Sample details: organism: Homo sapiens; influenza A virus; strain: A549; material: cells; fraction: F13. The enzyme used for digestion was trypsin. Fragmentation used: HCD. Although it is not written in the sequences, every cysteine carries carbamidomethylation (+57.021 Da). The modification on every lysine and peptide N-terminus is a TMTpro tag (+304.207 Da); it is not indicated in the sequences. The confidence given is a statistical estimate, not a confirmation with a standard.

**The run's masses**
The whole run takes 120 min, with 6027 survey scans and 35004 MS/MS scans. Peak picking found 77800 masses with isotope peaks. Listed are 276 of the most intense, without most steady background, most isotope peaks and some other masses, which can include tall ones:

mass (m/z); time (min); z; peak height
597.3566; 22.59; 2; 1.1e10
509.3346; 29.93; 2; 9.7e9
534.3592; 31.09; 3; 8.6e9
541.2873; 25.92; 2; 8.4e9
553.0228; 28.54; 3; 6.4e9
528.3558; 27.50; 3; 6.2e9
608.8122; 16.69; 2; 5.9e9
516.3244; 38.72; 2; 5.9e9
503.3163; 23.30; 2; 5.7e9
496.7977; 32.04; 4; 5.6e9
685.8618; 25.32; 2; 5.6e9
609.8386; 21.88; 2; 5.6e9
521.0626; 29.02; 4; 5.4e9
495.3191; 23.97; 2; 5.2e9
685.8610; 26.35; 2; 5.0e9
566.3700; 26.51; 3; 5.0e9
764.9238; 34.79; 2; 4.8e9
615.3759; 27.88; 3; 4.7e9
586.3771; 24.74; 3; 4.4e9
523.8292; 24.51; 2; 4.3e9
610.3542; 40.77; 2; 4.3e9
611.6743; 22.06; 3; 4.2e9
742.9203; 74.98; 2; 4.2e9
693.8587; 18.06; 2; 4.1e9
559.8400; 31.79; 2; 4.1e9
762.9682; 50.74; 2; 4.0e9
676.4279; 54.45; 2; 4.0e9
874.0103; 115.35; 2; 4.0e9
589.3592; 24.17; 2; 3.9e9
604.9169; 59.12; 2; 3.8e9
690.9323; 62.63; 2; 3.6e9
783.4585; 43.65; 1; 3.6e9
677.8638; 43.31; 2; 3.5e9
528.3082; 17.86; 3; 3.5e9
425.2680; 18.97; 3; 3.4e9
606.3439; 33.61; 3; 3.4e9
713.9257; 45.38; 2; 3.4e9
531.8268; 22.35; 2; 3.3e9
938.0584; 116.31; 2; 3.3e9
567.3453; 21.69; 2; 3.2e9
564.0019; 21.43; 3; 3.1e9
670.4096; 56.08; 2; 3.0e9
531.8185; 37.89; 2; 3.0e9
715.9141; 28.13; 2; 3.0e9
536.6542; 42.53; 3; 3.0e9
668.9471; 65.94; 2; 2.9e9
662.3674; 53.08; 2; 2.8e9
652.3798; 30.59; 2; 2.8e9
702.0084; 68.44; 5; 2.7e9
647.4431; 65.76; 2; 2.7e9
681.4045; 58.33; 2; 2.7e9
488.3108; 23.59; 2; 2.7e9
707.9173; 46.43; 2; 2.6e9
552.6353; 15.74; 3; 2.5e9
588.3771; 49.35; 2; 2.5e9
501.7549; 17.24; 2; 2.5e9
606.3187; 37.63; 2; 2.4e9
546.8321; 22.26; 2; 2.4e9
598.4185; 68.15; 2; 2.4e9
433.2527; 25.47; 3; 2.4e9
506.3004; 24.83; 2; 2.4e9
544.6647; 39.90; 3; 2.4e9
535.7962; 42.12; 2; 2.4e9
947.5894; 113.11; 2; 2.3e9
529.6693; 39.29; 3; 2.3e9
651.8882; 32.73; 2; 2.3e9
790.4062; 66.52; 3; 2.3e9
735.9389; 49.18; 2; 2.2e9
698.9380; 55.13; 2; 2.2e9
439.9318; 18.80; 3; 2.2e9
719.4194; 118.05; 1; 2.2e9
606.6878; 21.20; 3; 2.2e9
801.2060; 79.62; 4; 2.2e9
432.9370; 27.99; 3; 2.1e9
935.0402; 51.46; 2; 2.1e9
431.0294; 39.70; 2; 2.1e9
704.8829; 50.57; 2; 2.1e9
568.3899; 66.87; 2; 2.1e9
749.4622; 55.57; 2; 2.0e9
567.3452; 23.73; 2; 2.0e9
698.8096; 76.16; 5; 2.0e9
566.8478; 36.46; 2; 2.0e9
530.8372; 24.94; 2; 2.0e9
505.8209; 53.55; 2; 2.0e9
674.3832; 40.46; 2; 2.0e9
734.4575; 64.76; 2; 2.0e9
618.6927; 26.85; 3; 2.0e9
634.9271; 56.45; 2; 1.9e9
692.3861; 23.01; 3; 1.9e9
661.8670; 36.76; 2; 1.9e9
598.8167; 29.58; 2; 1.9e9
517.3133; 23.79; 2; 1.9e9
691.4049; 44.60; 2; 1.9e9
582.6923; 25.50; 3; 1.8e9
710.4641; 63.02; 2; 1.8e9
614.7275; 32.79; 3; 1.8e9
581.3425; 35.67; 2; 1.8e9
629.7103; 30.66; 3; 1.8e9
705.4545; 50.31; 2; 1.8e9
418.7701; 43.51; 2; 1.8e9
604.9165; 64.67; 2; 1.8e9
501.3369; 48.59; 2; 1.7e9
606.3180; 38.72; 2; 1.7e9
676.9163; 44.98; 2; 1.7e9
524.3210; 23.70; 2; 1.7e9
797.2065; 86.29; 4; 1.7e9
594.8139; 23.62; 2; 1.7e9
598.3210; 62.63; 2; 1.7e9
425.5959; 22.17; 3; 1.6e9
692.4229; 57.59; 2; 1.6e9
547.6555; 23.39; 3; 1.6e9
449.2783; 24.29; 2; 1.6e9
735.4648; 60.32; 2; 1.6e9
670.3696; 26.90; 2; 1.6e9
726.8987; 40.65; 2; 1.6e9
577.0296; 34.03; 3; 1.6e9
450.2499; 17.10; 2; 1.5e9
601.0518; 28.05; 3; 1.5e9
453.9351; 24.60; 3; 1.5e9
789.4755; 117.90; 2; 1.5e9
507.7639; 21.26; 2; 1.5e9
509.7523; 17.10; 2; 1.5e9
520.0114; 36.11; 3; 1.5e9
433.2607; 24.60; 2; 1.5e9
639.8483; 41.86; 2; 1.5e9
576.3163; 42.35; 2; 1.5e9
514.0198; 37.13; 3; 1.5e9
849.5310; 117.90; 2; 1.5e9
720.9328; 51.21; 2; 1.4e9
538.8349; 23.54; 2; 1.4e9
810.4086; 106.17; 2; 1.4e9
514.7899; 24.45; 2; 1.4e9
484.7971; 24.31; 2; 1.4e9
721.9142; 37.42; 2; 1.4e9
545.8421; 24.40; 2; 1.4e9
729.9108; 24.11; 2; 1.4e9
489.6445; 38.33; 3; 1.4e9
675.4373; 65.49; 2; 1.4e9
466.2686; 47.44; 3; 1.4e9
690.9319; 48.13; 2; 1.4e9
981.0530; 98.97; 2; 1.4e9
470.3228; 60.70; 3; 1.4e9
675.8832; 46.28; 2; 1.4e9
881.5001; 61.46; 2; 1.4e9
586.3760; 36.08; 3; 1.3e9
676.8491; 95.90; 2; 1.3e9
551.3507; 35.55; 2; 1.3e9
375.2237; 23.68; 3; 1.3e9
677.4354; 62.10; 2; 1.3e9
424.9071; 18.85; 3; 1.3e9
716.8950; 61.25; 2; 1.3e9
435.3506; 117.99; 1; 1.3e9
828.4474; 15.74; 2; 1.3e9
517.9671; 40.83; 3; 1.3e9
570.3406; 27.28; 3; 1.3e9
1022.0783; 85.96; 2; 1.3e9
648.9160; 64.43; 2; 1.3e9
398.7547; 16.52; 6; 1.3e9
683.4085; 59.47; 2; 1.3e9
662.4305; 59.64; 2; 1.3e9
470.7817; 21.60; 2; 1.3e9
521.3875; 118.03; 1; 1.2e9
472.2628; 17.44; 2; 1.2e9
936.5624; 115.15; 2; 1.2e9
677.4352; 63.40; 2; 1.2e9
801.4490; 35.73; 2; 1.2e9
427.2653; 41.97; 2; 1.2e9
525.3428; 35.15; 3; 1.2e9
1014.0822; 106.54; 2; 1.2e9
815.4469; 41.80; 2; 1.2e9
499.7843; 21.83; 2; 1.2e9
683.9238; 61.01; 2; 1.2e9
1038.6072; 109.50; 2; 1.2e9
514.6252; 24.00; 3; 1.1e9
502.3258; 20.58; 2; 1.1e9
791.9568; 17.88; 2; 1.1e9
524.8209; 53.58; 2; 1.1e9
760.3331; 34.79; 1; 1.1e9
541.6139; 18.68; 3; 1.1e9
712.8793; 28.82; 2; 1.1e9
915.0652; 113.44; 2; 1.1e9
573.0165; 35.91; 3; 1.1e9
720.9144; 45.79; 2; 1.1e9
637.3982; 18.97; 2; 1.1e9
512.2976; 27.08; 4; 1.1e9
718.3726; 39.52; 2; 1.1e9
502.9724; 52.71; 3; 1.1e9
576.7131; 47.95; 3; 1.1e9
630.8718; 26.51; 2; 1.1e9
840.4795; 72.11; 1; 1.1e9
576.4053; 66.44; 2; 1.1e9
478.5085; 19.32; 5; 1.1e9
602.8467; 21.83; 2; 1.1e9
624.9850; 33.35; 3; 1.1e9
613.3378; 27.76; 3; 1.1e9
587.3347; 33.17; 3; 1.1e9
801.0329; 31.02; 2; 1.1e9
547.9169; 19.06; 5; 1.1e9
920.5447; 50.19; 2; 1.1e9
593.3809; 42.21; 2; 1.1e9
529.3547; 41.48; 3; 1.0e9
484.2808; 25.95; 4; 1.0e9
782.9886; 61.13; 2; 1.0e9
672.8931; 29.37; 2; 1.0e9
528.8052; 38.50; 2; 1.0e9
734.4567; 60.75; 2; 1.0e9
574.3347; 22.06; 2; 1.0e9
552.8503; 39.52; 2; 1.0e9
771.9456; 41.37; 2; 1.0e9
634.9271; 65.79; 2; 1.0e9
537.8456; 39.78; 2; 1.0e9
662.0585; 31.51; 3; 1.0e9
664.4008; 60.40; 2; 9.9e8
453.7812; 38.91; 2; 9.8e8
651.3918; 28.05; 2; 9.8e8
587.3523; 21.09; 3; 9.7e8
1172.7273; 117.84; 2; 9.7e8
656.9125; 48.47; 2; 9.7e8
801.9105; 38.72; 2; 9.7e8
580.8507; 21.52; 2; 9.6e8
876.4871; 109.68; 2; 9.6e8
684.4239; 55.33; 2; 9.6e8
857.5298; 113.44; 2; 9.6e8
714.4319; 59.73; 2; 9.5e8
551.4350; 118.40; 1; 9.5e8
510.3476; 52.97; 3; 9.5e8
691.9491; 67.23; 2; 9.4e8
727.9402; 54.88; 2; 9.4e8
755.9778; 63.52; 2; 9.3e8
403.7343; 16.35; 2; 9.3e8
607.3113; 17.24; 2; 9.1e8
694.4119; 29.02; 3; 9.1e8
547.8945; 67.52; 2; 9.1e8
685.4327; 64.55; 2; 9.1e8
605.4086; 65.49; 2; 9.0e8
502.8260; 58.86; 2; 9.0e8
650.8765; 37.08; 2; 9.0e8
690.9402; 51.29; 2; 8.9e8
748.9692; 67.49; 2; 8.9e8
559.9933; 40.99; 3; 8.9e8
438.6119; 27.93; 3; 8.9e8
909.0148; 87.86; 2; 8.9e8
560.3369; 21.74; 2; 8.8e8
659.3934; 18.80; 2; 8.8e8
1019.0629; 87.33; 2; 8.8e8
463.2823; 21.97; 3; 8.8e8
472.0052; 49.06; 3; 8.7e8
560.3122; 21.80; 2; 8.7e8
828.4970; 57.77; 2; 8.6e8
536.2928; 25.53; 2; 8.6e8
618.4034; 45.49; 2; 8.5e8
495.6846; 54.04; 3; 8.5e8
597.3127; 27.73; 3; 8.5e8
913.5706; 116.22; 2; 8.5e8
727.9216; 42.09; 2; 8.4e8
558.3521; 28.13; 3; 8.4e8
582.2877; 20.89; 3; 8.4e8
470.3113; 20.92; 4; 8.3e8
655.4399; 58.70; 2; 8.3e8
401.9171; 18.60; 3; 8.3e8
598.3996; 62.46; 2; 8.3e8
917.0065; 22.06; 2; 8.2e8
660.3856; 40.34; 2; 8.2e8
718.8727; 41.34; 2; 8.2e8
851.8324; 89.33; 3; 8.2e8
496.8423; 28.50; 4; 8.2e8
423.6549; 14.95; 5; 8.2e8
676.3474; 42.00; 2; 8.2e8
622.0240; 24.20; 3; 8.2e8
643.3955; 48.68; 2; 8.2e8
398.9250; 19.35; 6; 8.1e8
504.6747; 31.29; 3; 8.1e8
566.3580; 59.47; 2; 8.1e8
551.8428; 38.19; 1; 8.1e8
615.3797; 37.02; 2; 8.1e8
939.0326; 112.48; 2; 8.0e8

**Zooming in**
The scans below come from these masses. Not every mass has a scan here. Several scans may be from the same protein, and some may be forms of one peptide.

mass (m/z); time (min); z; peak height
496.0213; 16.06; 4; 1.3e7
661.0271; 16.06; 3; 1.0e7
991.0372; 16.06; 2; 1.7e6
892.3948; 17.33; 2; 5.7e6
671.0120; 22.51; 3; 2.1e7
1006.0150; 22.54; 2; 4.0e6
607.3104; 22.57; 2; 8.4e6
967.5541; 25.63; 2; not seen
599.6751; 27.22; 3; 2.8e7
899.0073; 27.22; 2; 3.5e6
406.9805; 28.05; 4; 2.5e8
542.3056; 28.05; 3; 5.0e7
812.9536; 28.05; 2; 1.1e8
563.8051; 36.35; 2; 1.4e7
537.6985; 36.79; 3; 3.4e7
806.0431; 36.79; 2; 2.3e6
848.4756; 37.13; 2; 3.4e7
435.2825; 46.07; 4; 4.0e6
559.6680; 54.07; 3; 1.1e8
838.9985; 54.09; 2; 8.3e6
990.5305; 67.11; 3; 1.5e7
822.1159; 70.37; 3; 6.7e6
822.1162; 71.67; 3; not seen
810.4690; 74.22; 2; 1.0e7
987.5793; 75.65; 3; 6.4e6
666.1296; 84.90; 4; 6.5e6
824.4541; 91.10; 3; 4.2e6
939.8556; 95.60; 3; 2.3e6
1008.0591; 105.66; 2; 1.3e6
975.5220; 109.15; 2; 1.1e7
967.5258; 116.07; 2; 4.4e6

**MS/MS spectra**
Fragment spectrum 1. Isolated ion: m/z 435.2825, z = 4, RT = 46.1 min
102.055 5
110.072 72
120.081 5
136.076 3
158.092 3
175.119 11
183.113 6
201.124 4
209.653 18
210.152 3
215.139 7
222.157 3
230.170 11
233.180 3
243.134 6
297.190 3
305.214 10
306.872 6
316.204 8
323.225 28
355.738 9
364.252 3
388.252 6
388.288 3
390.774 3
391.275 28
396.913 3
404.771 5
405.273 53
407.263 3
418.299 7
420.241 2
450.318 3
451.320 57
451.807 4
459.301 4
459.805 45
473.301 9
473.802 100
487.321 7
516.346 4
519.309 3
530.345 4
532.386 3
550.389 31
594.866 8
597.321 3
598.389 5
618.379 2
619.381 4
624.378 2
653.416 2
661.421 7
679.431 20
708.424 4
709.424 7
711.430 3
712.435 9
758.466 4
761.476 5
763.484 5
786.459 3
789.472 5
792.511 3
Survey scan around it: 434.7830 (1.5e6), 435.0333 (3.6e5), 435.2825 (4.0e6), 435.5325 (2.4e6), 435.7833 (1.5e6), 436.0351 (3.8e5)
Fragment ions: no assignments
Putative peptide: none found

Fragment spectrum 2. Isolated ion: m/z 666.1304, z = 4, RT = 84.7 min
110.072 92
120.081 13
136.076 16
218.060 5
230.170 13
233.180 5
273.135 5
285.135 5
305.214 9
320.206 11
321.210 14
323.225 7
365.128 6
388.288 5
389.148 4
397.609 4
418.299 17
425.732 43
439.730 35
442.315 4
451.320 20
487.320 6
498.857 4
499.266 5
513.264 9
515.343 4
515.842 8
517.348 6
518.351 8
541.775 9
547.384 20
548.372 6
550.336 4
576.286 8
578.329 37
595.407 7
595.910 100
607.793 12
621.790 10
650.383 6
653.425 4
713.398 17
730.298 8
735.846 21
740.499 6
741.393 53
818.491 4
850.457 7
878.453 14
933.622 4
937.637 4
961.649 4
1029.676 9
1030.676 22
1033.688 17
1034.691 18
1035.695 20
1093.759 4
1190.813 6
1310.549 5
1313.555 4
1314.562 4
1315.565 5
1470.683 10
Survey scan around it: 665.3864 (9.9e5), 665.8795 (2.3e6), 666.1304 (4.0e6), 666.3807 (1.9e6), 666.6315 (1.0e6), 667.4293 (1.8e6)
Fragment ions:
| m/z | ion |
|---|---|
| 451.320 | y1 |
| 442.315 | y2^2+ |
| 498.857 | y3^2+ |
| 1093.759 | y4 |
| 547.384 | y4^2+ |
| 1190.813 | y5 |
| 595.910 | y5^2+ |
| 397.609 | y5^3+ |
| 653.425 | y6^2+ |
| 818.491 | y9^2+ |
| 418.299 | b1 |
| 578.329 | b2 |
| 741.393 | b3 |
| 878.453 | b4 |
| 439.730 | b4^2+ |
| 513.264 | b5^2+ |
| 541.775 | b6^2+ |
| 621.790 | b7^2+ |
| 1470.683 | b9 |
| 735.846 | b9^2+ |
| 550.336 | a2 |
| 713.398 | a3 |
| 850.457 | a4 |
| 218.060 | int. GC |
| 285.135 | int. HF |
| 365.128 | int. FGC |
| 389.148 | int. CLD |
| 740.499 | int. PPLK |
| 110.072 | Imm-H |
| 120.081 | Imm-F |
| 136.076 | Imm-Y |
| 305.214 | tag ion |
Putative peptide: LCYHFGCLDPPLKK picked at isotope +1 - confident
From: PHD finger protein 14 (PHF14, O94880)

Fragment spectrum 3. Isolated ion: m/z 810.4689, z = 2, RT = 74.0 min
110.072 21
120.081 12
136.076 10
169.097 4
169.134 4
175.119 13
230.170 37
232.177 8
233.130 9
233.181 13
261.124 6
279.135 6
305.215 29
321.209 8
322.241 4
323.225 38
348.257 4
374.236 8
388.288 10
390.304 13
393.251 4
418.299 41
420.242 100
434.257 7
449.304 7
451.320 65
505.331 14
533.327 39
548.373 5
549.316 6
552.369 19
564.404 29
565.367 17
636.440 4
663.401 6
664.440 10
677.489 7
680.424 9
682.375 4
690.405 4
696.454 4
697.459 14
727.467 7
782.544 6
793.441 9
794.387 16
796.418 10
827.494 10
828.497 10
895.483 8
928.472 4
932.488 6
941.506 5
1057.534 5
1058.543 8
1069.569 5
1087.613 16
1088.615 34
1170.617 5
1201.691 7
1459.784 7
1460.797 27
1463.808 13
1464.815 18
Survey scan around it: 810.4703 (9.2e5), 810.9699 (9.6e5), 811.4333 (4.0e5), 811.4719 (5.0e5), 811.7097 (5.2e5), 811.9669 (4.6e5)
Fragment ions:
| m/z | ion |
|---|---|
| 451.320 | y1 |
| 552.369 | y2 |
| 680.424 | y3 |
| 827.494 | y4 |
| 1087.613 | y6 |
| 420.242 | b1 |
| 533.327 | b2 |
| 793.441 | b4 |
| 663.401 | y3-NH3 |
| 505.331 | a2 |
| 120.081 | Imm-F |
| 136.076 | Imm-Y |
| 305.215 | tag ion |
| 828.497 | y4 isotope |
Putative peptide: DIPYFQTK - confident
From: Rapamycin-insensitive companion of mTOR (RICTOR, Q6R327)

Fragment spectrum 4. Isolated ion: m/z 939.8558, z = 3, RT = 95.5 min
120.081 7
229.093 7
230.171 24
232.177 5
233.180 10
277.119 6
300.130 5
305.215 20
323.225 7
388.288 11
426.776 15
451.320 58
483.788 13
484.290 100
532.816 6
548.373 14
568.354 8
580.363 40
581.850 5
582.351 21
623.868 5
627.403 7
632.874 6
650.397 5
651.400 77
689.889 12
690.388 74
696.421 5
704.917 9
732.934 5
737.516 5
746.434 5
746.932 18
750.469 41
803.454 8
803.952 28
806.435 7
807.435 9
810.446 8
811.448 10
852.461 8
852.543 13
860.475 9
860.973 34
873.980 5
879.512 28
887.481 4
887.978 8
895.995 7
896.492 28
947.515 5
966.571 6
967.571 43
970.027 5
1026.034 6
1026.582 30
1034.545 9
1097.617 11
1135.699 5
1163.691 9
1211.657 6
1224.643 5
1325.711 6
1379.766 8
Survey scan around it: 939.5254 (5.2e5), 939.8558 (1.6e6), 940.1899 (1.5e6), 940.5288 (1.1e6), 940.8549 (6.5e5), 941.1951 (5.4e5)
Fragment ions:
| m/z | ion |
|---|---|
| 451.320 | y1 |
| 580.363 | y2 |
| 651.400 | y3 |
| 750.469 | y4 |
| 879.512 | y5 |
| 1026.582 | y6 |
| 1097.617 | y7 |
| 1211.657 | y8 |
| 1325.711 | y9 |
| 737.516 | b1 |
| 852.543 | b2 |
| 426.776 | b2^2+ |
| 967.571 | b3 |
| 484.290 | b3^2+ |
| 532.816 | b4^2+ |
| 1163.691 | b5 |
| 582.351 | b5^2+ |
| 632.874 | b6^2+ |
| 1379.766 | b7 |
| 690.388 | b7^2+ |
| 746.932 | b8^2+ |
| 803.952 | b9^2+ |
| 860.973 | b10^2+ |
| 896.492 | b11^2+ |
| 970.027 | b12^2+ |
| 1034.545 | b13^2+ |
| 623.868 | b6-H2O^2+ |
| 852.461 | b10-NH3^2+ |
| 887.481 | b11-H2O^2+ |
| 887.978 | b11-NH3^2+ |
| 1026.034 | b13-NH3^2+ |
| 1135.699 | a5 |
| 229.093 | int. NN |
| 277.119 | int. FE |
| 300.130 | int. NNA |
| 120.081 | Imm-F |
| 305.215 | tag ion |
Putative peptide: KDDPVTN[Deamidated]LNNAFEVAEK - confident
From: Alpha-actinin-4 (ACTN4, O43707)

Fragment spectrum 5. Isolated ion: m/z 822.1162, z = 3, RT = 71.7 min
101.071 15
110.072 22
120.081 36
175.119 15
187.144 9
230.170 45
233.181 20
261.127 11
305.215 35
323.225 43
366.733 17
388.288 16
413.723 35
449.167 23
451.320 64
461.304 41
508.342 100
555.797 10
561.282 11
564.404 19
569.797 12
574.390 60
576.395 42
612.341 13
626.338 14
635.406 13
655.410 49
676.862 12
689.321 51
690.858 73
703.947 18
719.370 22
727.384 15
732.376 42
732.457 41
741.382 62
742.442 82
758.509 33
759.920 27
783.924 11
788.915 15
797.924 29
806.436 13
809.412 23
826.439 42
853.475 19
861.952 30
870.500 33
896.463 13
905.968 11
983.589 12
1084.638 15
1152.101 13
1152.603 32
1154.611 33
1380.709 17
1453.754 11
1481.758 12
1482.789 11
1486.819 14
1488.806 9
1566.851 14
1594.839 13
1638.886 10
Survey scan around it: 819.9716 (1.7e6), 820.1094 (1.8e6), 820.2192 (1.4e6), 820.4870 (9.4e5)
Fragment ions:
| m/z | ion |
|---|---|
| 451.320 | y1 |
| 508.342 | y2 |
| 655.410 | y3 |
| 742.442 | y4 |
| 870.500 | y5 |
| 983.589 | y6 |
| 1084.638 | y7 |
| 826.439 | b4 |
| 413.723 | b4^2+ |
| 569.797 | b7^2+ |
| 626.338 | b8^2+ |
| 1380.709 | b9 |
| 690.858 | b9^2+ |
| 1481.758 | b10 |
| 741.382 | b10^2+ |
| 1594.839 | b11 |
| 797.924 | b11^2+ |
| 861.952 | b12^2+ |
| 853.475 | y5-NH3 |
| 809.412 | b4-NH3 |
| 561.282 | b7-NH3^2+ |
| 732.376 | b10-H2O^2+ |
| 788.915 | b11-H2O^2+ |
| 896.463 | b13-H2O^2+ |
| 1453.754 | a10 |
| 1566.851 | a11 |
| 101.071 | Imm-Q |
| 120.081 | Imm-F |
| 305.215 | tag ion |
Putative peptide: SYRDPNTIETLQSFGK - confident
From: Presequence protease, mitochondrial (PITRM1, Q5JRX3)

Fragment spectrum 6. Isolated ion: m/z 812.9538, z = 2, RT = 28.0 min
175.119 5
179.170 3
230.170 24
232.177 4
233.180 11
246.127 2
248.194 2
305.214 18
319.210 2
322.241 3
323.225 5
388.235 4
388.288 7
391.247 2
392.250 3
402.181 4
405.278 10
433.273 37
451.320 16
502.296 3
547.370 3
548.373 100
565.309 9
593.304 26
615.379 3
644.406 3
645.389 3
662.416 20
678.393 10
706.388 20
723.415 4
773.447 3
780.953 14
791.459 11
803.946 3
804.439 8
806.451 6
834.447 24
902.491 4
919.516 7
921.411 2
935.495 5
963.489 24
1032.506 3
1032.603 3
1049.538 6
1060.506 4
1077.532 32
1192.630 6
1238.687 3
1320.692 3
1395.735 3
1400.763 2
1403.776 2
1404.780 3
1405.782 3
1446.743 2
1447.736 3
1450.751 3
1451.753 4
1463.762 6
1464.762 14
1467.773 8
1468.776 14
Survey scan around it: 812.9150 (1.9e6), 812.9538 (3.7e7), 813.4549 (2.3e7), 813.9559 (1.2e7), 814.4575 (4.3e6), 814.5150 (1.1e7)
Fragment ions:
| m/z | ion |
|---|---|
| 451.320 | y1 |
| 548.373 | y2 |
| 662.416 | y3 |
| 791.459 | y4 |
| 919.516 | y5 |
| 1032.603 | y6 |
| 1192.630 | y7 |
| 433.273 | b1 |
| 593.304 | b2 |
| 706.388 | b3 |
| 834.447 | b4 |
| 963.489 | b5 |
| 1077.532 | b6 |
| 644.406 | y3-H2O |
| 645.389 | y3-NH3 |
| 773.447 | y4-H2O |
| 902.491 | y5-NH3 |
| 1060.506 | b6-NH3 |
| 405.278 | a1 |
| 565.309 | a2 |
| 678.393 | a3 |
| 806.451 | a4 |
| 935.495 | a5 |
| 1049.538 | a6 |
| 803.946 | precursor-H2O^2+ |
| 804.439 | precursor-NH3^2+ |
| 402.181 | int. CLQ |
| 305.214 | tag ion |
Putative peptide: QCLQENPK - confident
From: Presequence protease, mitochondrial (PITRM1, Q5JRX3)

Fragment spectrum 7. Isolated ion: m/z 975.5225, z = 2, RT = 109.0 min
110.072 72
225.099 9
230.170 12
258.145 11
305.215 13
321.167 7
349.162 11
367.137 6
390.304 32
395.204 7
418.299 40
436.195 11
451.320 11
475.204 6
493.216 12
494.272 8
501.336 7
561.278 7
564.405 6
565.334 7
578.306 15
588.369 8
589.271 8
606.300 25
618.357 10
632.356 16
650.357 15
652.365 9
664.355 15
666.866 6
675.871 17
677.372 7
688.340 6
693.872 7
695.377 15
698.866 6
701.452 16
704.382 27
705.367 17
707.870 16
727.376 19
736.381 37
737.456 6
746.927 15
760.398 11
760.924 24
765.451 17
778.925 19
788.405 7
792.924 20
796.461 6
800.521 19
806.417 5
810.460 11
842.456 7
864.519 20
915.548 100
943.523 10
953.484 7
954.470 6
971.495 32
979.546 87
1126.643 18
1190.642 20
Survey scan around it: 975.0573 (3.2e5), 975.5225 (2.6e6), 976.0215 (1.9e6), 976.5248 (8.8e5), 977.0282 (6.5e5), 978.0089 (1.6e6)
Fragment ions:
| m/z | ion |
|---|---|
| 760.398 | y7 |
| 971.495 | y9 |
| 418.299 | b1 |
| 565.334 | b2 |
| 652.365 | b3 |
| 765.451 | b4 |
| 864.519 | b5 |
| 979.546 | b6 |
| 1190.642 | b8 |
| 664.355 | b9^2+ |
| 707.870 | b10^2+ |
| 736.381 | b11^2+ |
| 792.924 | b12^2+ |
| 842.456 | b13^2+ |
| 953.484 | y9-H2O |
| 954.470 | y9-NH3 |
| 501.336 | b2-CH4SO |
| 588.369 | b3-CH4SO |
| 701.452 | b4-CH4SO |
| 800.521 | b5-CH4SO |
| 915.548 | b6-CH4SO |
| 1126.643 | b8-CH4SO |
| 698.866 | b10-H2O^2+ |
| 727.376 | b11-H2O^2+ |
| 390.304 | a1 |
| 737.456 | a4 |
| 943.523 | precursor-CH4SO^2+ |
| 225.099 | int. HS |
| 258.145 | int. SGL |
| 349.162 | int. PNH |
| 395.204 | int. HSGL |
| 436.195 | int. PNHS |
| 493.216 | int. PNHSG |
| 606.300 | int. PNHSGL |
| 110.072 | Imm-H |
| 305.215 | tag ion |
Putative peptide: IM[Oxidation]SLVDPNHSGLVTF - confident
From: Alpha-actinin-4 (ACTN4, O43707)

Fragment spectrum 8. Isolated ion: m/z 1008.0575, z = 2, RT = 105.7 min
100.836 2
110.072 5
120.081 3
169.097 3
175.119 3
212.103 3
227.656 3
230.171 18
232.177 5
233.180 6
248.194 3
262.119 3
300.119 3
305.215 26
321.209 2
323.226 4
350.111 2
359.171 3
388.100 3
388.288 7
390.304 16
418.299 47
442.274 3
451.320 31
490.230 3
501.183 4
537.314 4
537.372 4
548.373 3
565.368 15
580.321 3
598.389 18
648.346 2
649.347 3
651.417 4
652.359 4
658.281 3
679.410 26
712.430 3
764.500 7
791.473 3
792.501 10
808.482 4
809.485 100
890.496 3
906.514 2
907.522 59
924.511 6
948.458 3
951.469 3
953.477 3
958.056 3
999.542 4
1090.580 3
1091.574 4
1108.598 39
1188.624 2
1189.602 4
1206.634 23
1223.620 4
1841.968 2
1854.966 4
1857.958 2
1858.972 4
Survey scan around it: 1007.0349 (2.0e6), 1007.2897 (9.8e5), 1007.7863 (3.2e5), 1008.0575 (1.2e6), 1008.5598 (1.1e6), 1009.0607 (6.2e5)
Fragment ions: no assignments
Putative peptide: unidentified

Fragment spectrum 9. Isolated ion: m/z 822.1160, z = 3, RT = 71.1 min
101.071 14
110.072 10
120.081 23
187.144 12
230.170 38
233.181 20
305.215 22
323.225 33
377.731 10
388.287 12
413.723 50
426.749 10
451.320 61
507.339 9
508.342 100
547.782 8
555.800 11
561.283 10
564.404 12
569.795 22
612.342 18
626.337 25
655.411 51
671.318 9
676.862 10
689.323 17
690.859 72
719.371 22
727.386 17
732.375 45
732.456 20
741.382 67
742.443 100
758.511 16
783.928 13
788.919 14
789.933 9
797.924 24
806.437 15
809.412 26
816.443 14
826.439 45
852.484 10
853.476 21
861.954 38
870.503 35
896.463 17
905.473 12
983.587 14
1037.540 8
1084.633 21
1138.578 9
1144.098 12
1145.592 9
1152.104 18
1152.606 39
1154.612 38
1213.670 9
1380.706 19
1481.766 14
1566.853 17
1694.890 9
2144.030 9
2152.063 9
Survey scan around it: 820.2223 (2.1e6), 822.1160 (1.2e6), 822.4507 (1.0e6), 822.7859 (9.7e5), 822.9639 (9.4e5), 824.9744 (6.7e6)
Same precursor as scan 5. The peaks in common include scan 5's b12^2+, y1, y2, y3, y4, y5, y6 and y7.
Fragment ions:
| m/z | ion |
|---|---|
| 451.320 | y1 |
| 508.342 | y2 |
| 655.411 | y3 |
| 742.443 | y4 |
| 870.503 | y5 |
| 983.587 | y6 |
| 1084.633 | y7 |
| 1213.670 | y8 |
| 826.439 | b4 |
| 413.723 | b4^2+ |
| 1037.540 | b6 |
| 1138.578 | b7 |
| 569.795 | b7^2+ |
| 626.337 | b8^2+ |
| 1380.706 | b9 |
| 690.859 | b9^2+ |
| 1481.766 | b10 |
| 741.382 | b10^2+ |
| 797.924 | b11^2+ |
| 861.954 | b12^2+ |
| 905.473 | b13^2+ |
| 852.484 | y5-H2O |
| 853.476 | y5-NH3 |
| 426.749 | y5-H2O^2+ |
| 809.412 | b4-NH3 |
| 561.283 | b7-NH3^2+ |
| 732.375 | b10-H2O^2+ |
| 788.919 | b11-H2O^2+ |
| 896.463 | b13-H2O^2+ |
| 816.443 | precursor-NH3^3+ |
| 101.071 | Imm-Q |
| 120.081 | Imm-F |
| 305.215 | tag ion |
Putative peptide: SYRDPNTIETLQSFGK - confident
From: Presequence protease, mitochondrial (PITRM1, Q5JRX3)

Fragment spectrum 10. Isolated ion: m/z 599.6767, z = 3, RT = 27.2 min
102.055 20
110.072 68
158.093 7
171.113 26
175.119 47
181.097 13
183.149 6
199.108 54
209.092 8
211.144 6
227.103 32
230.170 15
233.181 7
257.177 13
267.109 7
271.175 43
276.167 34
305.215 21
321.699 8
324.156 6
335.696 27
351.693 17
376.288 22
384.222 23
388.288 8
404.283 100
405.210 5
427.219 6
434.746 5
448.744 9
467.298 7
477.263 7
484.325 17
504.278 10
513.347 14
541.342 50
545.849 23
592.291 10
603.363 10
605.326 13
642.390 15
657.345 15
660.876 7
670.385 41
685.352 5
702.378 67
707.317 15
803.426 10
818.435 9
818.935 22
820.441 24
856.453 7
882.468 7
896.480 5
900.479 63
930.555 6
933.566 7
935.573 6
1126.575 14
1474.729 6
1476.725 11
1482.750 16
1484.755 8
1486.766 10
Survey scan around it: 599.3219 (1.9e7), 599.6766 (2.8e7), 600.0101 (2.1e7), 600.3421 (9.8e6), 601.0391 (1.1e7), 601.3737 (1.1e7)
Fragment ions:
| m/z | ion |
|---|---|
| 175.119 | y1 |
| 484.325 | y4 |
| 545.849 | y7^2+ |
| 603.363 | y8^2+ |
| 660.876 | y9^2+ |
| 477.263 | b2 |
| 592.291 | b3 |
| 707.317 | b4 |
| 657.345 | b7^2+ |
| 158.093 | y1-NH3 |
| 467.298 | y4-NH3 |
| 305.215 | tag ion |
Putative peptide: GDDDSSKPIVR - probable
From: GPALPP motifs-containing protein 1 (GPALPP1, Q8IXQ4)

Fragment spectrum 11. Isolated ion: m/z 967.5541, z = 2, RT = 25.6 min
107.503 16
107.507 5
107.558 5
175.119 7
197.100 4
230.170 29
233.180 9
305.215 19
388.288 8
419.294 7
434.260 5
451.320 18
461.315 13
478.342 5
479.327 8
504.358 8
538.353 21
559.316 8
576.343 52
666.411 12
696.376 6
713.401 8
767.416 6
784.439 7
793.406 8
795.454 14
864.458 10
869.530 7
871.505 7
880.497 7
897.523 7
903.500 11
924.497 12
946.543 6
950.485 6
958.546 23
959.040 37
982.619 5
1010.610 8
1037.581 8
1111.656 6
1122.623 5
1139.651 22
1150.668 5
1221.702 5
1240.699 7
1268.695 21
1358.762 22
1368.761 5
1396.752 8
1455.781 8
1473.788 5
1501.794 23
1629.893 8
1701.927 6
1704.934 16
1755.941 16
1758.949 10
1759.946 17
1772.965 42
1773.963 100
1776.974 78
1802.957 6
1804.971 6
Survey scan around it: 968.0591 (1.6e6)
Fragment ions:
| m/z | ion |
|---|---|
| 451.320 | y1 |
| 538.353 | y2 |
| 666.411 | y3 |
| 795.454 | y4 |
| 924.497 | y5 |
| 1037.581 | y6 |
| 1150.668 | y7 |
| 1221.702 | y8 |
| 1358.762 | y9 |
| 1473.788 | y10 |
| 461.315 | b1 |
| 576.343 | b2 |
| 713.401 | b3 |
| 784.439 | b4 |
| 897.523 | b5 |
| 1010.610 | b6 |
| 1139.651 | b7 |
| 1268.695 | b8 |
| 1396.752 | b9 |
| 1455.781 | y10-H2O |
| 559.316 | b2-NH3 |
| 696.376 | b3-NH3 |
| 767.416 | b4-NH3 |
| 880.497 | b5-NH3 |
| 1122.623 | b7-NH3 |
| 869.530 | a5 |
| 982.619 | a6 |
| 1111.656 | a7 |
| 1240.699 | a8 |
| 1368.761 | a9 |
| 958.546 | precursor-H2O^2+ |
| 959.040 | precursor-NH3^2+ |
| 305.215 | tag ion |
Putative peptide: RDHALLEEQSK - confident
From: Alpha-actinin-4 (ACTN4, O43707)

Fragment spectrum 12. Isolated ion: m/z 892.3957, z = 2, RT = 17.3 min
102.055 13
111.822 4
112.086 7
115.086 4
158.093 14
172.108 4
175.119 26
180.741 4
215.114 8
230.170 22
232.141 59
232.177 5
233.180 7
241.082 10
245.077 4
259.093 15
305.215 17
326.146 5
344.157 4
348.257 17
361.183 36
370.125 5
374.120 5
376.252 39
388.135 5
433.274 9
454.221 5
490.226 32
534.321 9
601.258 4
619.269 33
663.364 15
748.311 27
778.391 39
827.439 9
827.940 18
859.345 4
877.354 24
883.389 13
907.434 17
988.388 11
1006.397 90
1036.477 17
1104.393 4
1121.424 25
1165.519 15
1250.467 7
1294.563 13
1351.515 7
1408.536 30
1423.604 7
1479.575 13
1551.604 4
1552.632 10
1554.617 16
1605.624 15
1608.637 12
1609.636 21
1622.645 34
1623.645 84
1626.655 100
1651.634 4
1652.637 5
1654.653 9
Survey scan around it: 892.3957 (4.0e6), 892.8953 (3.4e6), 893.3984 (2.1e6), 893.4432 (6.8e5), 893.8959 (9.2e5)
Fragment ions:
| m/z | ion |
|---|---|
| 175.119 | y1 |
| 232.141 | y2 |
| 361.183 | y3 |
| 490.226 | y4 |
| 619.269 | y5 |
| 748.311 | y6 |
| 877.354 | y7 |
| 1006.397 | y8 |
| 1121.424 | y9 |
| 1250.467 | y10 |
| 1351.515 | y11 |
| 1408.536 | y12 |
| 376.252 | b1 |
| 433.274 | b2 |
| 534.321 | b3 |
| 663.364 | b4 |
| 778.391 | b5 |
| 907.434 | b6 |
| 1036.477 | b7 |
| 1165.519 | b8 |
| 1294.563 | b9 |
| 1423.604 | b10 |
| 158.093 | y1-NH3 |
| 215.114 | y2-NH3 |
| 344.157 | y3-NH3 |
| 601.258 | y5-H2O |
| 859.345 | y7-H2O |
| 988.388 | y8-H2O |
| 1104.393 | y9-NH3 |
| 348.257 | a1 |
| 883.389 | precursor-H2O^2+ |
| 241.082 | int. EE-H2O |
| 245.077 | int. ED |
| 259.093 | int. EE |
| 370.125 | int. EEE-H2O |
| 374.120 | int. EDE |
| 388.135 | int. EEE |
| 102.055 | Imm-E |
| 112.086 | Imm-R-NH3 |
| 305.215 | tag ion |
Putative peptide: AGTEDEEEEEEGR - confident
From: Proteasome assembly chaperone 1 (PSMG1, O95456)

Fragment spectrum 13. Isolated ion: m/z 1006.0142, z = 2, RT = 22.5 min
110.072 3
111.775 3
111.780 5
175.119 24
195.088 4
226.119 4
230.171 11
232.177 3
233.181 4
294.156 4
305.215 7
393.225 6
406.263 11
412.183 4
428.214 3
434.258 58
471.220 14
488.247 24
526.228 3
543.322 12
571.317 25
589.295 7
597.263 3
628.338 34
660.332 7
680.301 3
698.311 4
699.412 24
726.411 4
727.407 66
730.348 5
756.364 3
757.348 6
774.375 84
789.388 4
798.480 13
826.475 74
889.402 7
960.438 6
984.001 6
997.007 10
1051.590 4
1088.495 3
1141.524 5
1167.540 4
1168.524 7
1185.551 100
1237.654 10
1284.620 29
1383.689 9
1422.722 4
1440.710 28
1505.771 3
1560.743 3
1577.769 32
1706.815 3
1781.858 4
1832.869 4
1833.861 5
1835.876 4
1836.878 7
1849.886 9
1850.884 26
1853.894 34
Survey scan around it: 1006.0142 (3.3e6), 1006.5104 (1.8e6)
Fragment ions:
| m/z | ion |
|---|---|
| 175.119 | y1 |
| 488.247 | y4 |
| 589.295 | y5 |
| 660.332 | y6 |
| 774.375 | y7 |
| 889.402 | y8 |
| 960.438 | y9 |
| 1088.495 | y10 |
| 1185.551 | y11 |
| 1284.620 | y12 |
| 1383.689 | y13 |
| 1440.710 | y14 |
| 1577.769 | y15 |
| 789.388 | y15^2+ |
| 434.258 | b1 |
| 571.317 | b2 |
| 628.338 | b3 |
| 727.407 | b4 |
| 826.475 | b5 |
| 1051.590 | b7 |
| 1237.654 | b9 |
| 1422.722 | b11 |
| 471.220 | y4-NH3 |
| 756.364 | y7-H2O |
| 757.348 | y7-NH3 |
| 1167.540 | y11-H2O |
| 1168.524 | y11-NH3 |
| 1560.743 | y15-NH3 |
| 1505.771 | b12-H2O |
| 406.263 | a1 |
| 543.322 | a2 |
| 699.412 | a4 |
| 798.480 | a5 |
| 997.007 | precursor-H2O^2+ |
| 195.088 | int. HG |
| 226.119 | int. PQ |
| 294.156 | int. HGV |
| 393.225 | int. HGVV |
| 412.183 | int. PQAD |
| 526.228 | int. PQADN |
| 597.263 | int. PQADNA |
| 110.072 | Imm-H |
| 305.215 | tag ion |
Putative peptide: EHGVVPQADNATPSER - confident
From: DnaJ homolog subfamily C member 2 (DNAJC2, Q99543)

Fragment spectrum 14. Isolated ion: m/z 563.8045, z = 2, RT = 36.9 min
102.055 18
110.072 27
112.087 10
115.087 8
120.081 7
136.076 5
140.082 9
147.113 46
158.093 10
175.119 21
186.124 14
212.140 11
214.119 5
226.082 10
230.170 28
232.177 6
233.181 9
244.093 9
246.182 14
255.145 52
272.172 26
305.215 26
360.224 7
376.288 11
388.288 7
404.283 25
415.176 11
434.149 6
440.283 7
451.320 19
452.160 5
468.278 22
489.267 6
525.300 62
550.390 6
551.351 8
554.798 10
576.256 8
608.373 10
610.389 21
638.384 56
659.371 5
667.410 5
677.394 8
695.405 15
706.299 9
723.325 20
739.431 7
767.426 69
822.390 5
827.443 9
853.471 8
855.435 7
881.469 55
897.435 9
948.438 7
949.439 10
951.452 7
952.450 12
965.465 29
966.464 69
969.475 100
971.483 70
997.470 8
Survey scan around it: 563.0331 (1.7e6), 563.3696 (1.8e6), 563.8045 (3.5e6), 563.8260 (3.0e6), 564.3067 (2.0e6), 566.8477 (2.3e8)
Fragment ions:
| m/z | ion |
|---|---|
| 175.119 | y1 |
| 272.172 | y2 |
| 576.256 | y5 |
| 723.325 | y6 |
| 404.283 | b1 |
| 551.351 | b2 |
| 608.373 | b3 |
| 695.405 | b4 |
| 855.435 | b5 |
| 158.093 | y1-NH3 |
| 255.145 | y2-NH3 |
| 415.176 | y3-NH3 |
| 706.299 | y6-NH3 |
| 677.394 | b4-H2O |
| 376.288 | a1 |
| 667.410 | a4 |
| 827.443 | a5 |
| 554.798 | precursor-H2O^2+ |
| 452.160 | int. FGSC |
| 112.087 | Imm-R-NH3 |
| 120.081 | Imm-F |
| 305.215 | tag ion |
Putative peptide: VFGSCPR - confident
From: Proteasome assembly chaperone 1 (PSMG1, O95456)

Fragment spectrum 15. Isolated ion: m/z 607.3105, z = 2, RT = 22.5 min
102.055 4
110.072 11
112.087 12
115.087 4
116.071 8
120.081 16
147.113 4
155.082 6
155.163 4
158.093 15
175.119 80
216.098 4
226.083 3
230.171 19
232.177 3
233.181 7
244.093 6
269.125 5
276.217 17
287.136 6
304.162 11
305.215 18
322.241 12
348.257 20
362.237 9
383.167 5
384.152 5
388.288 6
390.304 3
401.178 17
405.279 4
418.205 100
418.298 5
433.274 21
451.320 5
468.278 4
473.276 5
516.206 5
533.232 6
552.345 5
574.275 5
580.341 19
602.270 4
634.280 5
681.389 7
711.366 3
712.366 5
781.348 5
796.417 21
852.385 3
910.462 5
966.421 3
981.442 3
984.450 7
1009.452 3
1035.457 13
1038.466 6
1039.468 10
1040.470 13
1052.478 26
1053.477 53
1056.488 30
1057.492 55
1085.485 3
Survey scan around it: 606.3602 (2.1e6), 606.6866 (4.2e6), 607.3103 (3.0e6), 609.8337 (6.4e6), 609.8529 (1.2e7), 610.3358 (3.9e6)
Fragment ions:
| m/z | ion |
|---|---|
| 175.119 | y1 |
| 304.162 | y2 |
| 418.205 | y3 |
| 533.232 | y4 |
| 634.280 | y5 |
| 781.348 | y6 |
| 852.385 | y7 |
| 362.237 | b1 |
| 433.274 | b2 |
| 580.341 | b3 |
| 681.389 | b4 |
| 796.417 | b5 |
| 910.462 | b6 |
| 158.093 | y1-NH3 |
| 287.136 | y2-NH3 |
| 401.178 | y3-NH3 |
| 516.206 | y4-NH3 |
| 405.279 | a2 |
| 552.345 | a3 |
| 216.098 | int. NE-CO |
| 226.083 | int. NE-H2O |
| 244.093 | int. NE |
| 102.055 | Imm-E |
| 112.087 | Imm-R-NH3 |
| 120.081 | Imm-F |
| 305.215 | tag ion |
Putative peptide: GAFTDNER - confident
From: Presequence protease, mitochondrial (PITRM1, Q5JRX3)

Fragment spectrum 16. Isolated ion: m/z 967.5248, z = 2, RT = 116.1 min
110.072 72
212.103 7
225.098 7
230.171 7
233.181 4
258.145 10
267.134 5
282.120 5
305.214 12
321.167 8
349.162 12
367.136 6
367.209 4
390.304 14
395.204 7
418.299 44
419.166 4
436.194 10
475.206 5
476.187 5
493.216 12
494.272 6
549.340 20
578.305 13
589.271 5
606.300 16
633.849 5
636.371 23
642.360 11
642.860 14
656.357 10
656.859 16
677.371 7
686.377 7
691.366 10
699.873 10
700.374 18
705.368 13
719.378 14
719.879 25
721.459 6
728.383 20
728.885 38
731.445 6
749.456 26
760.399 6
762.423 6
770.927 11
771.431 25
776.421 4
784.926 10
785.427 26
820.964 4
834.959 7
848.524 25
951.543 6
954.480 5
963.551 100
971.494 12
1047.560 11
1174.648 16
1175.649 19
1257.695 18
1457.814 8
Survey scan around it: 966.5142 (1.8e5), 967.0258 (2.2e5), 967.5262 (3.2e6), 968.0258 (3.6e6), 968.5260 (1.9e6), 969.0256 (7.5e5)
Against scan 7, this peptide measures about 16.00 Da lighter. The peaks in common include scan 7's b1, y7 and y9. Shifted by that mass: that scan's b2 to 549.340, b3 to 636.371, b4 to 749.456, b5 to 848.524, b6 to 963.551.
Fragment ions:
| m/z | ion |
|---|---|
| 267.134 | y2 |
| 760.399 | y7 |
| 971.494 | y9 |
| 418.299 | b1 |
| 549.340 | b2 |
| 636.371 | b3 |
| 749.456 | b4 |
| 848.524 | b5 |
| 963.551 | b6 |
| 1174.648 | b8 |
| 656.357 | b9^2+ |
| 699.873 | b10^2+ |
| 728.383 | b11^2+ |
| 784.926 | b12^2+ |
| 731.445 | b4-H2O |
| 691.366 | b10-NH3^2+ |
| 719.378 | b11-H2O^2+ |
| 390.304 | a1 |
| 721.459 | a4 |
| 212.103 | int. PN |
| 225.098 | int. HS |
| 258.145 | int. SGL |
| 282.120 | int. HSG |
| 349.162 | int. PNH |
| 395.204 | int. HSGL |
| 436.194 | int. PNHS |
| 493.216 | int. PNHSG |
| 606.300 | int. PNHSGL |
| 110.072 | Imm-H |
| 305.214 | tag ion |
| 656.859 | b9^2+ isotope |
| 1175.649 | b8 isotope |
Putative peptide: IMSLVDPNHSGLVTF - confident
From: Alpha-actinin-4 (ACTN4, O43707)

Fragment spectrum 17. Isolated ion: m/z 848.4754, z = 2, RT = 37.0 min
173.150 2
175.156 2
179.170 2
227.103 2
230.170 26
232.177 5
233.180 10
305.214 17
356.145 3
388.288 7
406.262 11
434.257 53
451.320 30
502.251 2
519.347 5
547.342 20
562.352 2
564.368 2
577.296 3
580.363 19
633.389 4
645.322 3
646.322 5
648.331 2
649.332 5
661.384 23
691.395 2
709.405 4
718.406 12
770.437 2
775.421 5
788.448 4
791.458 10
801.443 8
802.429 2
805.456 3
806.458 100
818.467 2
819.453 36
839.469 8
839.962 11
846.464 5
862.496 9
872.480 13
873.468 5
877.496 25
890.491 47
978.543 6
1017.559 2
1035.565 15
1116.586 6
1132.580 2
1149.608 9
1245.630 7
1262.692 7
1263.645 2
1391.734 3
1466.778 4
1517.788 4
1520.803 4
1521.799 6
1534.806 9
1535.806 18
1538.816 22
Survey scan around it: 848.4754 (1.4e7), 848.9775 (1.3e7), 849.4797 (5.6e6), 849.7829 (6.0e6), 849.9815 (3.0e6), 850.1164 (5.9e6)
Fragment ions:
| m/z | ion |
|---|---|
| 451.320 | y1 |
| 580.363 | y2 |
| 709.405 | y3 |
| 806.458 | y4 |
| 877.496 | y5 |
| 978.543 | y6 |
| 1035.565 | y7 |
| 1149.608 | y8 |
| 1262.692 | y9 |
| 434.257 | b1 |
| 547.342 | b2 |
| 661.384 | b3 |
| 718.406 | b4 |
| 819.453 | b5 |
| 890.491 | b6 |
| 1116.586 | b8 |
| 1245.630 | b9 |
| 562.352 | y2-H2O |
| 691.395 | y3-H2O |
| 788.448 | y4-H2O |
| 1017.559 | y7-H2O |
| 1132.580 | y8-NH3 |
| 801.443 | b5-H2O |
| 802.429 | b5-NH3 |
| 872.480 | b6-H2O |
| 873.468 | b6-NH3 |
| 406.262 | a1 |
| 519.347 | a2 |
| 633.389 | a3 |
| 791.458 | a5 |
| 862.496 | a6 |
| 839.469 | precursor-H2O^2+ |
| 839.962 | precursor-NH3^2+ |
| 227.103 | int. PE |
| 356.145 | int. PEE |
| 305.214 | tag ion |
Putative peptide: ELNGTAPEEK - confident
From: Phospholipase A-2-activating protein (PLAA, Q9Y263)

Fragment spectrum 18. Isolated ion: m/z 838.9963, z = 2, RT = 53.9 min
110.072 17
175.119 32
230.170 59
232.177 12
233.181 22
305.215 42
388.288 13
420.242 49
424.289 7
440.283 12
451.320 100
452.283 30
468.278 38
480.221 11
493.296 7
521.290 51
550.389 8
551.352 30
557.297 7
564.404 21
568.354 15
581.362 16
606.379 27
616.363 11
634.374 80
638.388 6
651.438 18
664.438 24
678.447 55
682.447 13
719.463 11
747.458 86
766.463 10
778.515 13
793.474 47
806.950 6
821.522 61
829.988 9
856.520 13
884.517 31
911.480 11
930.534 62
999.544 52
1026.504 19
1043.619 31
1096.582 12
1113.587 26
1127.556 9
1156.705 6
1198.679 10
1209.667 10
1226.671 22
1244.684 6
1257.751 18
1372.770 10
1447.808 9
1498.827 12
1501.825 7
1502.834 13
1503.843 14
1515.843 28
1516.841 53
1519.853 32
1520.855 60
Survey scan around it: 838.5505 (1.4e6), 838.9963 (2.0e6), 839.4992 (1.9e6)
Fragment ions:
| m/z | ion |
|---|---|
| 451.320 | y1 |
| 564.404 | y2 |
| 678.447 | y3 |
| 793.474 | y4 |
| 930.534 | y5 |
| 1043.619 | y6 |
| 1156.705 | y7 |
| 1257.751 | y8 |
| 420.242 | b1 |
| 521.290 | b2 |
| 634.374 | b3 |
| 747.458 | b4 |
| 884.517 | b5 |
| 999.544 | b6 |
| 1113.587 | b7 |
| 557.297 | b7^2+ |
| 1226.671 | b8 |
| 616.363 | b3-H2O |
| 493.296 | a2 |
| 606.379 | a3 |
| 719.463 | a4 |
| 856.520 | a5 |
| 1198.679 | a8 |
| 829.988 | precursor-H2O^2+ |
| 480.221 | int. LHDN |
| 110.072 | Imm-H |
| 305.215 | tag ion |
Putative peptide: DTILHDNLK - confident
From: Guanine nucleotide-binding protein subunit alpha-13 (GNA13, Q14344)

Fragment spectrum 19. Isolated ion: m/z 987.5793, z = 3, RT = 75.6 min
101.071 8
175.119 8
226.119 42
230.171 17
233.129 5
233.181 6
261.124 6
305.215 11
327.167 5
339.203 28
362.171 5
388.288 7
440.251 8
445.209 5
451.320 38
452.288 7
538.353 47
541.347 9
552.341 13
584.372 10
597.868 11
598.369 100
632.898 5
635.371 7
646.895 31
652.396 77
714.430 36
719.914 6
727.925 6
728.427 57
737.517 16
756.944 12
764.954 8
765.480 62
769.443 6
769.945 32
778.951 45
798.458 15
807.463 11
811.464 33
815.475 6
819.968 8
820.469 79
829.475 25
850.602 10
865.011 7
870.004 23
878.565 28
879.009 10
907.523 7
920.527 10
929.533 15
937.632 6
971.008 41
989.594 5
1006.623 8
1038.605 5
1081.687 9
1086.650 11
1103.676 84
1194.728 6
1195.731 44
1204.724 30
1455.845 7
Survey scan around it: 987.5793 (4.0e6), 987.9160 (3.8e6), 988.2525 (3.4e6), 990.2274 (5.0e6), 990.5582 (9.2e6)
Fragment ions:
| m/z | ion |
|---|---|
| 451.320 | y1 |
| 538.353 | y2 |
| 652.396 | y3 |
| 765.480 | y4 |
| 878.565 | y5 |
| 1006.623 | y6 |
| 1103.676 | y7 |
| 552.341 | y7^2+ |
| 1204.724 | y8 |
| 737.517 | b1 |
| 850.602 | b2 |
| 937.632 | b3 |
| 1081.687 | b5 |
| 541.347 | b5^2+ |
| 1195.731 | b6 |
| 598.369 | b6^2+ |
| 646.895 | b7^2+ |
| 1455.845 | b8 |
| 728.427 | b8^2+ |
| 778.951 | b9^2+ |
| 829.475 | b10^2+ |
| 879.009 | b11^2+ |
| 929.533 | b12^2+ |
| 635.371 | y3-NH3 |
| 989.594 | y6-NH3 |
| 1086.650 | y7-NH3 |
| 719.914 | b8-NH3^2+ |
| 769.945 | b9-H2O^2+ |
| 820.469 | b10-H2O^2+ |
| 870.004 | b11-H2O^2+ |
| 920.527 | b12-H2O^2+ |
| 226.119 | int. PQ |
| 233.129 | int. PY-CO |
| 261.124 | int. PY |
| 327.167 | int. TPQ |
| 339.203 | int. PQI |
| 362.171 | int. PYT |
| 440.251 | int. TPQI |
| 452.288 | int. PQII |
| 101.071 | Imm-Q |
| 305.215 | tag ion |
Putative peptide: KLSGSNPYTTVTPQIINSK - confident
From: Alpha-actinin-4 (ACTN4, O43707)

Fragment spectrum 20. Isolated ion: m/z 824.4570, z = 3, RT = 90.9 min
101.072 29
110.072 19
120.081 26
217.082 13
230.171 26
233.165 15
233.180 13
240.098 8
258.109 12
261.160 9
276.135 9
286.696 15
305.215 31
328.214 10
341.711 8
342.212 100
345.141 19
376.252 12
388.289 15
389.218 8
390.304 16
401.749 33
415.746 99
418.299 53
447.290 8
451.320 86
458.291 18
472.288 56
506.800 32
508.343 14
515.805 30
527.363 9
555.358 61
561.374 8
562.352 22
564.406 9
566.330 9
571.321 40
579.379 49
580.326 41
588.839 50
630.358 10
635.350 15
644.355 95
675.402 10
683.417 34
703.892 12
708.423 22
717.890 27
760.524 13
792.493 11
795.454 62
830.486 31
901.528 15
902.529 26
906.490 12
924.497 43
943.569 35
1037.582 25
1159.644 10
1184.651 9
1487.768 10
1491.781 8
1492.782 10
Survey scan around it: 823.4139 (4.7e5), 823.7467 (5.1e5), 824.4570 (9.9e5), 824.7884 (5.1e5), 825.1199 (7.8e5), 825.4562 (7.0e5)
Fragment ions:
| m/z | ion |
|---|---|
| 451.320 | y1 |
| 579.379 | y2 |
| 708.423 | y3 |
| 795.454 | y4 |
| 924.497 | y5 |
| 1037.582 | y6 |
| 1184.651 | y7 |
| 418.299 | b1 |
| 555.358 | b2 |
| 683.417 | b3 |
| 342.212 | b3^2+ |
| 830.486 | b4 |
| 415.746 | b4^2+ |
| 943.569 | b5 |
| 472.288 | b5^2+ |
| 515.805 | b6^2+ |
| 1159.644 | b7 |
| 580.326 | b7^2+ |
| 644.355 | b8^2+ |
| 717.890 | b9^2+ |
| 562.352 | y2-NH3 |
| 906.490 | y5-H2O |
| 506.800 | b6-H2O^2+ |
| 571.321 | b7-H2O^2+ |
| 635.350 | b8-H2O^2+ |
| 390.304 | a1 |
| 527.363 | a2 |
| 217.082 | int. SE |
| 233.165 | int. FL-CO |
| 240.098 | int. EQ-H2O |
| 258.109 | int. EQ |
| 261.160 | int. FL |
| 276.135 | int. QF |
| 345.141 | int. SEQ |
| 389.218 | int. QFL |
| 101.072 | Imm-Q |
| 110.072 | Imm-H |
| 120.081 | Imm-F |
| 305.215 | tag ion |
Putative peptide: IHQFLSEQFLESEQK - confident
From: E3 ubiquitin-protein ligase DTX3L (DTX3L, Q8TDB6)

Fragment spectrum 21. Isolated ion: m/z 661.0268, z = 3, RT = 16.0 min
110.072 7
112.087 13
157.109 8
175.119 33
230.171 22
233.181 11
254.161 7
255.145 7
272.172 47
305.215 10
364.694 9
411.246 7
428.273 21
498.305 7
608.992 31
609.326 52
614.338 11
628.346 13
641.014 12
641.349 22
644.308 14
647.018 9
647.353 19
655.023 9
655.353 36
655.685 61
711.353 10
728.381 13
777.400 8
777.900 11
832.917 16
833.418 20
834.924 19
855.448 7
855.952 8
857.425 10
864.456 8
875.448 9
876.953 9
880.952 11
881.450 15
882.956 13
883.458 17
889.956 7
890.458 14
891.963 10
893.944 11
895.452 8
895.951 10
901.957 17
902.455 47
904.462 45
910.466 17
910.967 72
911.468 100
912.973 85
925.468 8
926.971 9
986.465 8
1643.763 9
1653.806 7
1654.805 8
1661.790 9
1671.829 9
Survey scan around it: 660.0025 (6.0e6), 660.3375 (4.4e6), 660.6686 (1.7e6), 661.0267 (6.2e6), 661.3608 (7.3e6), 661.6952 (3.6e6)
Fragment ions:
| m/z | ion |
|---|---|
| 175.119 | y1 |
| 272.172 | y2 |
| 428.273 | y3 |
| 614.338 | y5 |
| 728.381 | y6 |
| 364.694 | y6^2+ |
| 857.425 | y7 |
| 986.465 | y8 |
| 498.305 | b3^2+ |
| 777.400 | b8^2+ |
| 855.448 | b9^2+ |
| 157.109 | y1-H2O |
| 254.161 | y2-H2O |
| 255.145 | y2-NH3 |
| 411.246 | y3-NH3 |
| 711.353 | y6-NH3 |
| 655.023 | precursor-H2O^3+ |
| 655.353 | precursor-NH3^3+ |
| 112.087 | Imm-R-NH3 |
| 305.215 | tag ion |
| 655.685 | precursor-NH3^3+ isotope |
| 777.900 | b8^2+ isotope |
| 855.952 | b9^2+ isotope |
Putative peptide: KEEEENGERPR - confident
From: PHD finger protein 14 (PHF14, O94880)

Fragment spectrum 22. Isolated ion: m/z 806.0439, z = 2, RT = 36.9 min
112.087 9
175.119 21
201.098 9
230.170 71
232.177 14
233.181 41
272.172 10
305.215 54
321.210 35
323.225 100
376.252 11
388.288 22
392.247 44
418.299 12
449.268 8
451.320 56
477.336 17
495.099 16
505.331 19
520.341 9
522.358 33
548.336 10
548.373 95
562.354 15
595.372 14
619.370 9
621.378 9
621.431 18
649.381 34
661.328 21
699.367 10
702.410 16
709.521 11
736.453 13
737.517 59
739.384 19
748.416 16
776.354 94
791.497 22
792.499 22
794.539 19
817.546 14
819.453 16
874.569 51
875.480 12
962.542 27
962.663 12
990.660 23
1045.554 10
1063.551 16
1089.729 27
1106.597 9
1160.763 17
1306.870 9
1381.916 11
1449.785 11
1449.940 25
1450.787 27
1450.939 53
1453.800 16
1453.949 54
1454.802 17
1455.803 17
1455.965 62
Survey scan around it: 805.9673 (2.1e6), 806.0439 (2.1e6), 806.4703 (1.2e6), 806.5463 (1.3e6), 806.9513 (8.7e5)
Fragment ions:
| m/z | ion |
|---|---|
| 451.320 | y1 |
| 522.358 | y2 |
| 621.431 | y3 |
| 817.546 | y5 |
| 874.569 | y6 |
| 737.517 | b1 |
| 794.539 | b2 |
| 990.660 | b4 |
| 1089.729 | b5 |
| 1160.763 | b6 |
| 505.331 | y2-NH3 |
| 709.521 | a1 |
| 962.663 | a4 |
| 305.215 | tag ion |
Putative peptide: KGPVVAK - probable
From: YLP motif-containing protein 1 (YLPM1, P49750)
Likely co-fragmented peptide: SGVAEAPVGSK, 2+, precursor 805.47. Ions: b2 449.268, b3 548.336, y3 595.372, b4 619.370, b5 748.416, y5 791.497, b6 819.453

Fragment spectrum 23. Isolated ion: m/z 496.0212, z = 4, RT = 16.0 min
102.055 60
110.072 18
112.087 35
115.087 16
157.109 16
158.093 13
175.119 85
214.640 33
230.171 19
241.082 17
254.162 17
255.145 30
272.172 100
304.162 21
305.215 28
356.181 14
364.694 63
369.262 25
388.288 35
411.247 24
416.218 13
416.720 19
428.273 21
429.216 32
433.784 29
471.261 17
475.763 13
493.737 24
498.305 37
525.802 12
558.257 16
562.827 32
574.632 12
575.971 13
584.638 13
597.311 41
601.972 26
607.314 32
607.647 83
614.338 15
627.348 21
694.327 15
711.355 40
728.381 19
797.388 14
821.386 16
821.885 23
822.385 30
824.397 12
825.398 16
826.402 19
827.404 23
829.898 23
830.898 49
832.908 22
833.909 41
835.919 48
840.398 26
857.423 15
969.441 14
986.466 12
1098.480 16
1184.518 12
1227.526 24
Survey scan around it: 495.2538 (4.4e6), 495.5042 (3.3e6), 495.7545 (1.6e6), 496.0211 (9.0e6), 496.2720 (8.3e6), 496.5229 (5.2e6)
Same neutral mass as scan 21, at another charge and at about the same time. The peaks in common include that scan's y1, y2, y3, y5, y6, y6^2+, y7 and y8.
Fragment ions:
| m/z | ion |
|---|---|
| 175.119 | y1 |
| 272.172 | y2 |
| 428.273 | y3 |
| 214.640 | y3^2+ |
| 614.338 | y5 |
| 728.381 | y6 |
| 364.694 | y6^2+ |
| 857.423 | y7 |
| 429.216 | y7^2+ |
| 986.466 | y8 |
| 493.737 | y8^2+ |
| 558.257 | y9^2+ |
| 369.262 | b1^2+ |
| 433.784 | b2^2+ |
| 498.305 | b3^2+ |
| 562.827 | b4^2+ |
| 627.348 | b5^2+ |
| 157.109 | y1-H2O |
| 158.093 | y1-NH3 |
| 254.162 | y2-H2O |
| 255.145 | y2-NH3 |
| 411.247 | y3-NH3 |
| 597.311 | y5-NH3 |
| 711.355 | y6-NH3 |
| 356.181 | y6-NH3^2+ |
| 840.398 | y7-NH3 |
| 969.441 | y8-NH3 |
| 1098.480 | y9-NH3 |
| 1227.526 | y10-NH3 |
| 102.055 | Imm-E |
| 112.087 | Imm-R-NH3 |
| 305.215 | tag ion |
Putative peptide: KEEEENGERPR - confident
From: PHD finger protein 14 (PHF14, O94880)

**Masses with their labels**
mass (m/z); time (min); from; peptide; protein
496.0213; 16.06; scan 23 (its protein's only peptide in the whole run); KEEEENGERPR; PHF14 (rests on one peptide)
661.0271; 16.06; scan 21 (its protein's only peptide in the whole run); KEEEENGERPR; PHF14 (rests on one peptide)
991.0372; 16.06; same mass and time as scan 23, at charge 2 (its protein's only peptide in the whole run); KEEEENGERPR; PHF14 (rests on one peptide)
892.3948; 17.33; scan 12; AGTEDEEEEEEGR; PSMG1
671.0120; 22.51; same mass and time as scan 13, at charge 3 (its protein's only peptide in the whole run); EHGVVPQADNATPSER; DNAJC2 (rests on one peptide)
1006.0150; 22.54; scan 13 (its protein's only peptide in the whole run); EHGVVPQADNATPSER; DNAJC2 (rests on one peptide)
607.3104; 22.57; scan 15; GAFTDNER; PITRM1
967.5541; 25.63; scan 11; RDHALLEEQSK; ACTN4
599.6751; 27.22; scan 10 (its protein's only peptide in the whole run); GDDDSSKPIVR; GPALPP1 (rests on one peptide)
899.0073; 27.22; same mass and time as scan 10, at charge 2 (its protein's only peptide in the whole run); GDDDSSKPIVR; GPALPP1 (rests on one peptide)
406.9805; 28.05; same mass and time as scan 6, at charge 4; QCLQENPK; PITRM1
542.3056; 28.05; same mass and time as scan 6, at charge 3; QCLQENPK; PITRM1
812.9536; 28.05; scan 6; QCLQENPK; PITRM1
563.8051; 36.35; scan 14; VFGSCPR; PSMG1
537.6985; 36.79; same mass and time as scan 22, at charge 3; KGPVVAK; YLPM1
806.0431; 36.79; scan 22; KGPVVAK; YLPM1
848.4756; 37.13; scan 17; ELNGTAPEEK; PLAA
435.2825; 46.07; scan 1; unlabelled; -
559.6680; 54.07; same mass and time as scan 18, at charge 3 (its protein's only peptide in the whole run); DTILHDNLK; GNA13 (rests on one peptide)
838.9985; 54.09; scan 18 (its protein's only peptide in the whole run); DTILHDNLK; GNA13 (rests on one peptide)
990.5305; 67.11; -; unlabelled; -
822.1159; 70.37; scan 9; SYRDPNTIETLQSFGK; PITRM1
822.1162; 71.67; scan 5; SYRDPNTIETLQSFGK; PITRM1
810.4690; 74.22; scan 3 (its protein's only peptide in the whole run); DIPYFQTK; RICTOR (rests on one peptide)
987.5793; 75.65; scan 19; KLSGSNPYTTVTPQIINSK; ACTN4
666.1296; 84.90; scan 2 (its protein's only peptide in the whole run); LCYHFGCLDPPLKK picked at isotope +1; PHF14 (rests on one peptide)
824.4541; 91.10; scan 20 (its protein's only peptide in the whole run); IHQFLSEQFLESEQK; DTX3L (rests on one peptide)
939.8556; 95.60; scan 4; KDDPVTN[Deamidated]LNNAFEVAEK; ACTN4
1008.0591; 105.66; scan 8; unlabelled; -
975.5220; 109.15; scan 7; IM[Oxidation]SLVDPNHSGLVTF; ACTN4
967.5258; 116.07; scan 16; IMSLVDPNHSGLVTF; ACTN4

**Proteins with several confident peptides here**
- Scans 2, 21 and 23: 2 peptides of PHD finger protein 14 (PHF14, O94880). These scans cover residues 102-112 and 891-904 of its 948 residues.
- Scans 4, 7, 11, 16 and 19: 4 peptides of Alpha-actinin-4 (ACTN4, O43707). These scans cover residues 217-233, 604-622, 633-643 and 814-828 of its 911 residues.
- Scans 5, 6, 9 and 15: 3 peptides of Presequence protease, mitochondrial (PITRM1, Q5JRX3). These scans cover residues 208-215, 476-483 and 922-937 of its 1037 residues.
- Scans 12 and 14: 2 peptides of Proteasome assembly chaperone 1 (PSMG1, O95456). These scans cover residues 16-28 and 153-159 of its 288 residues.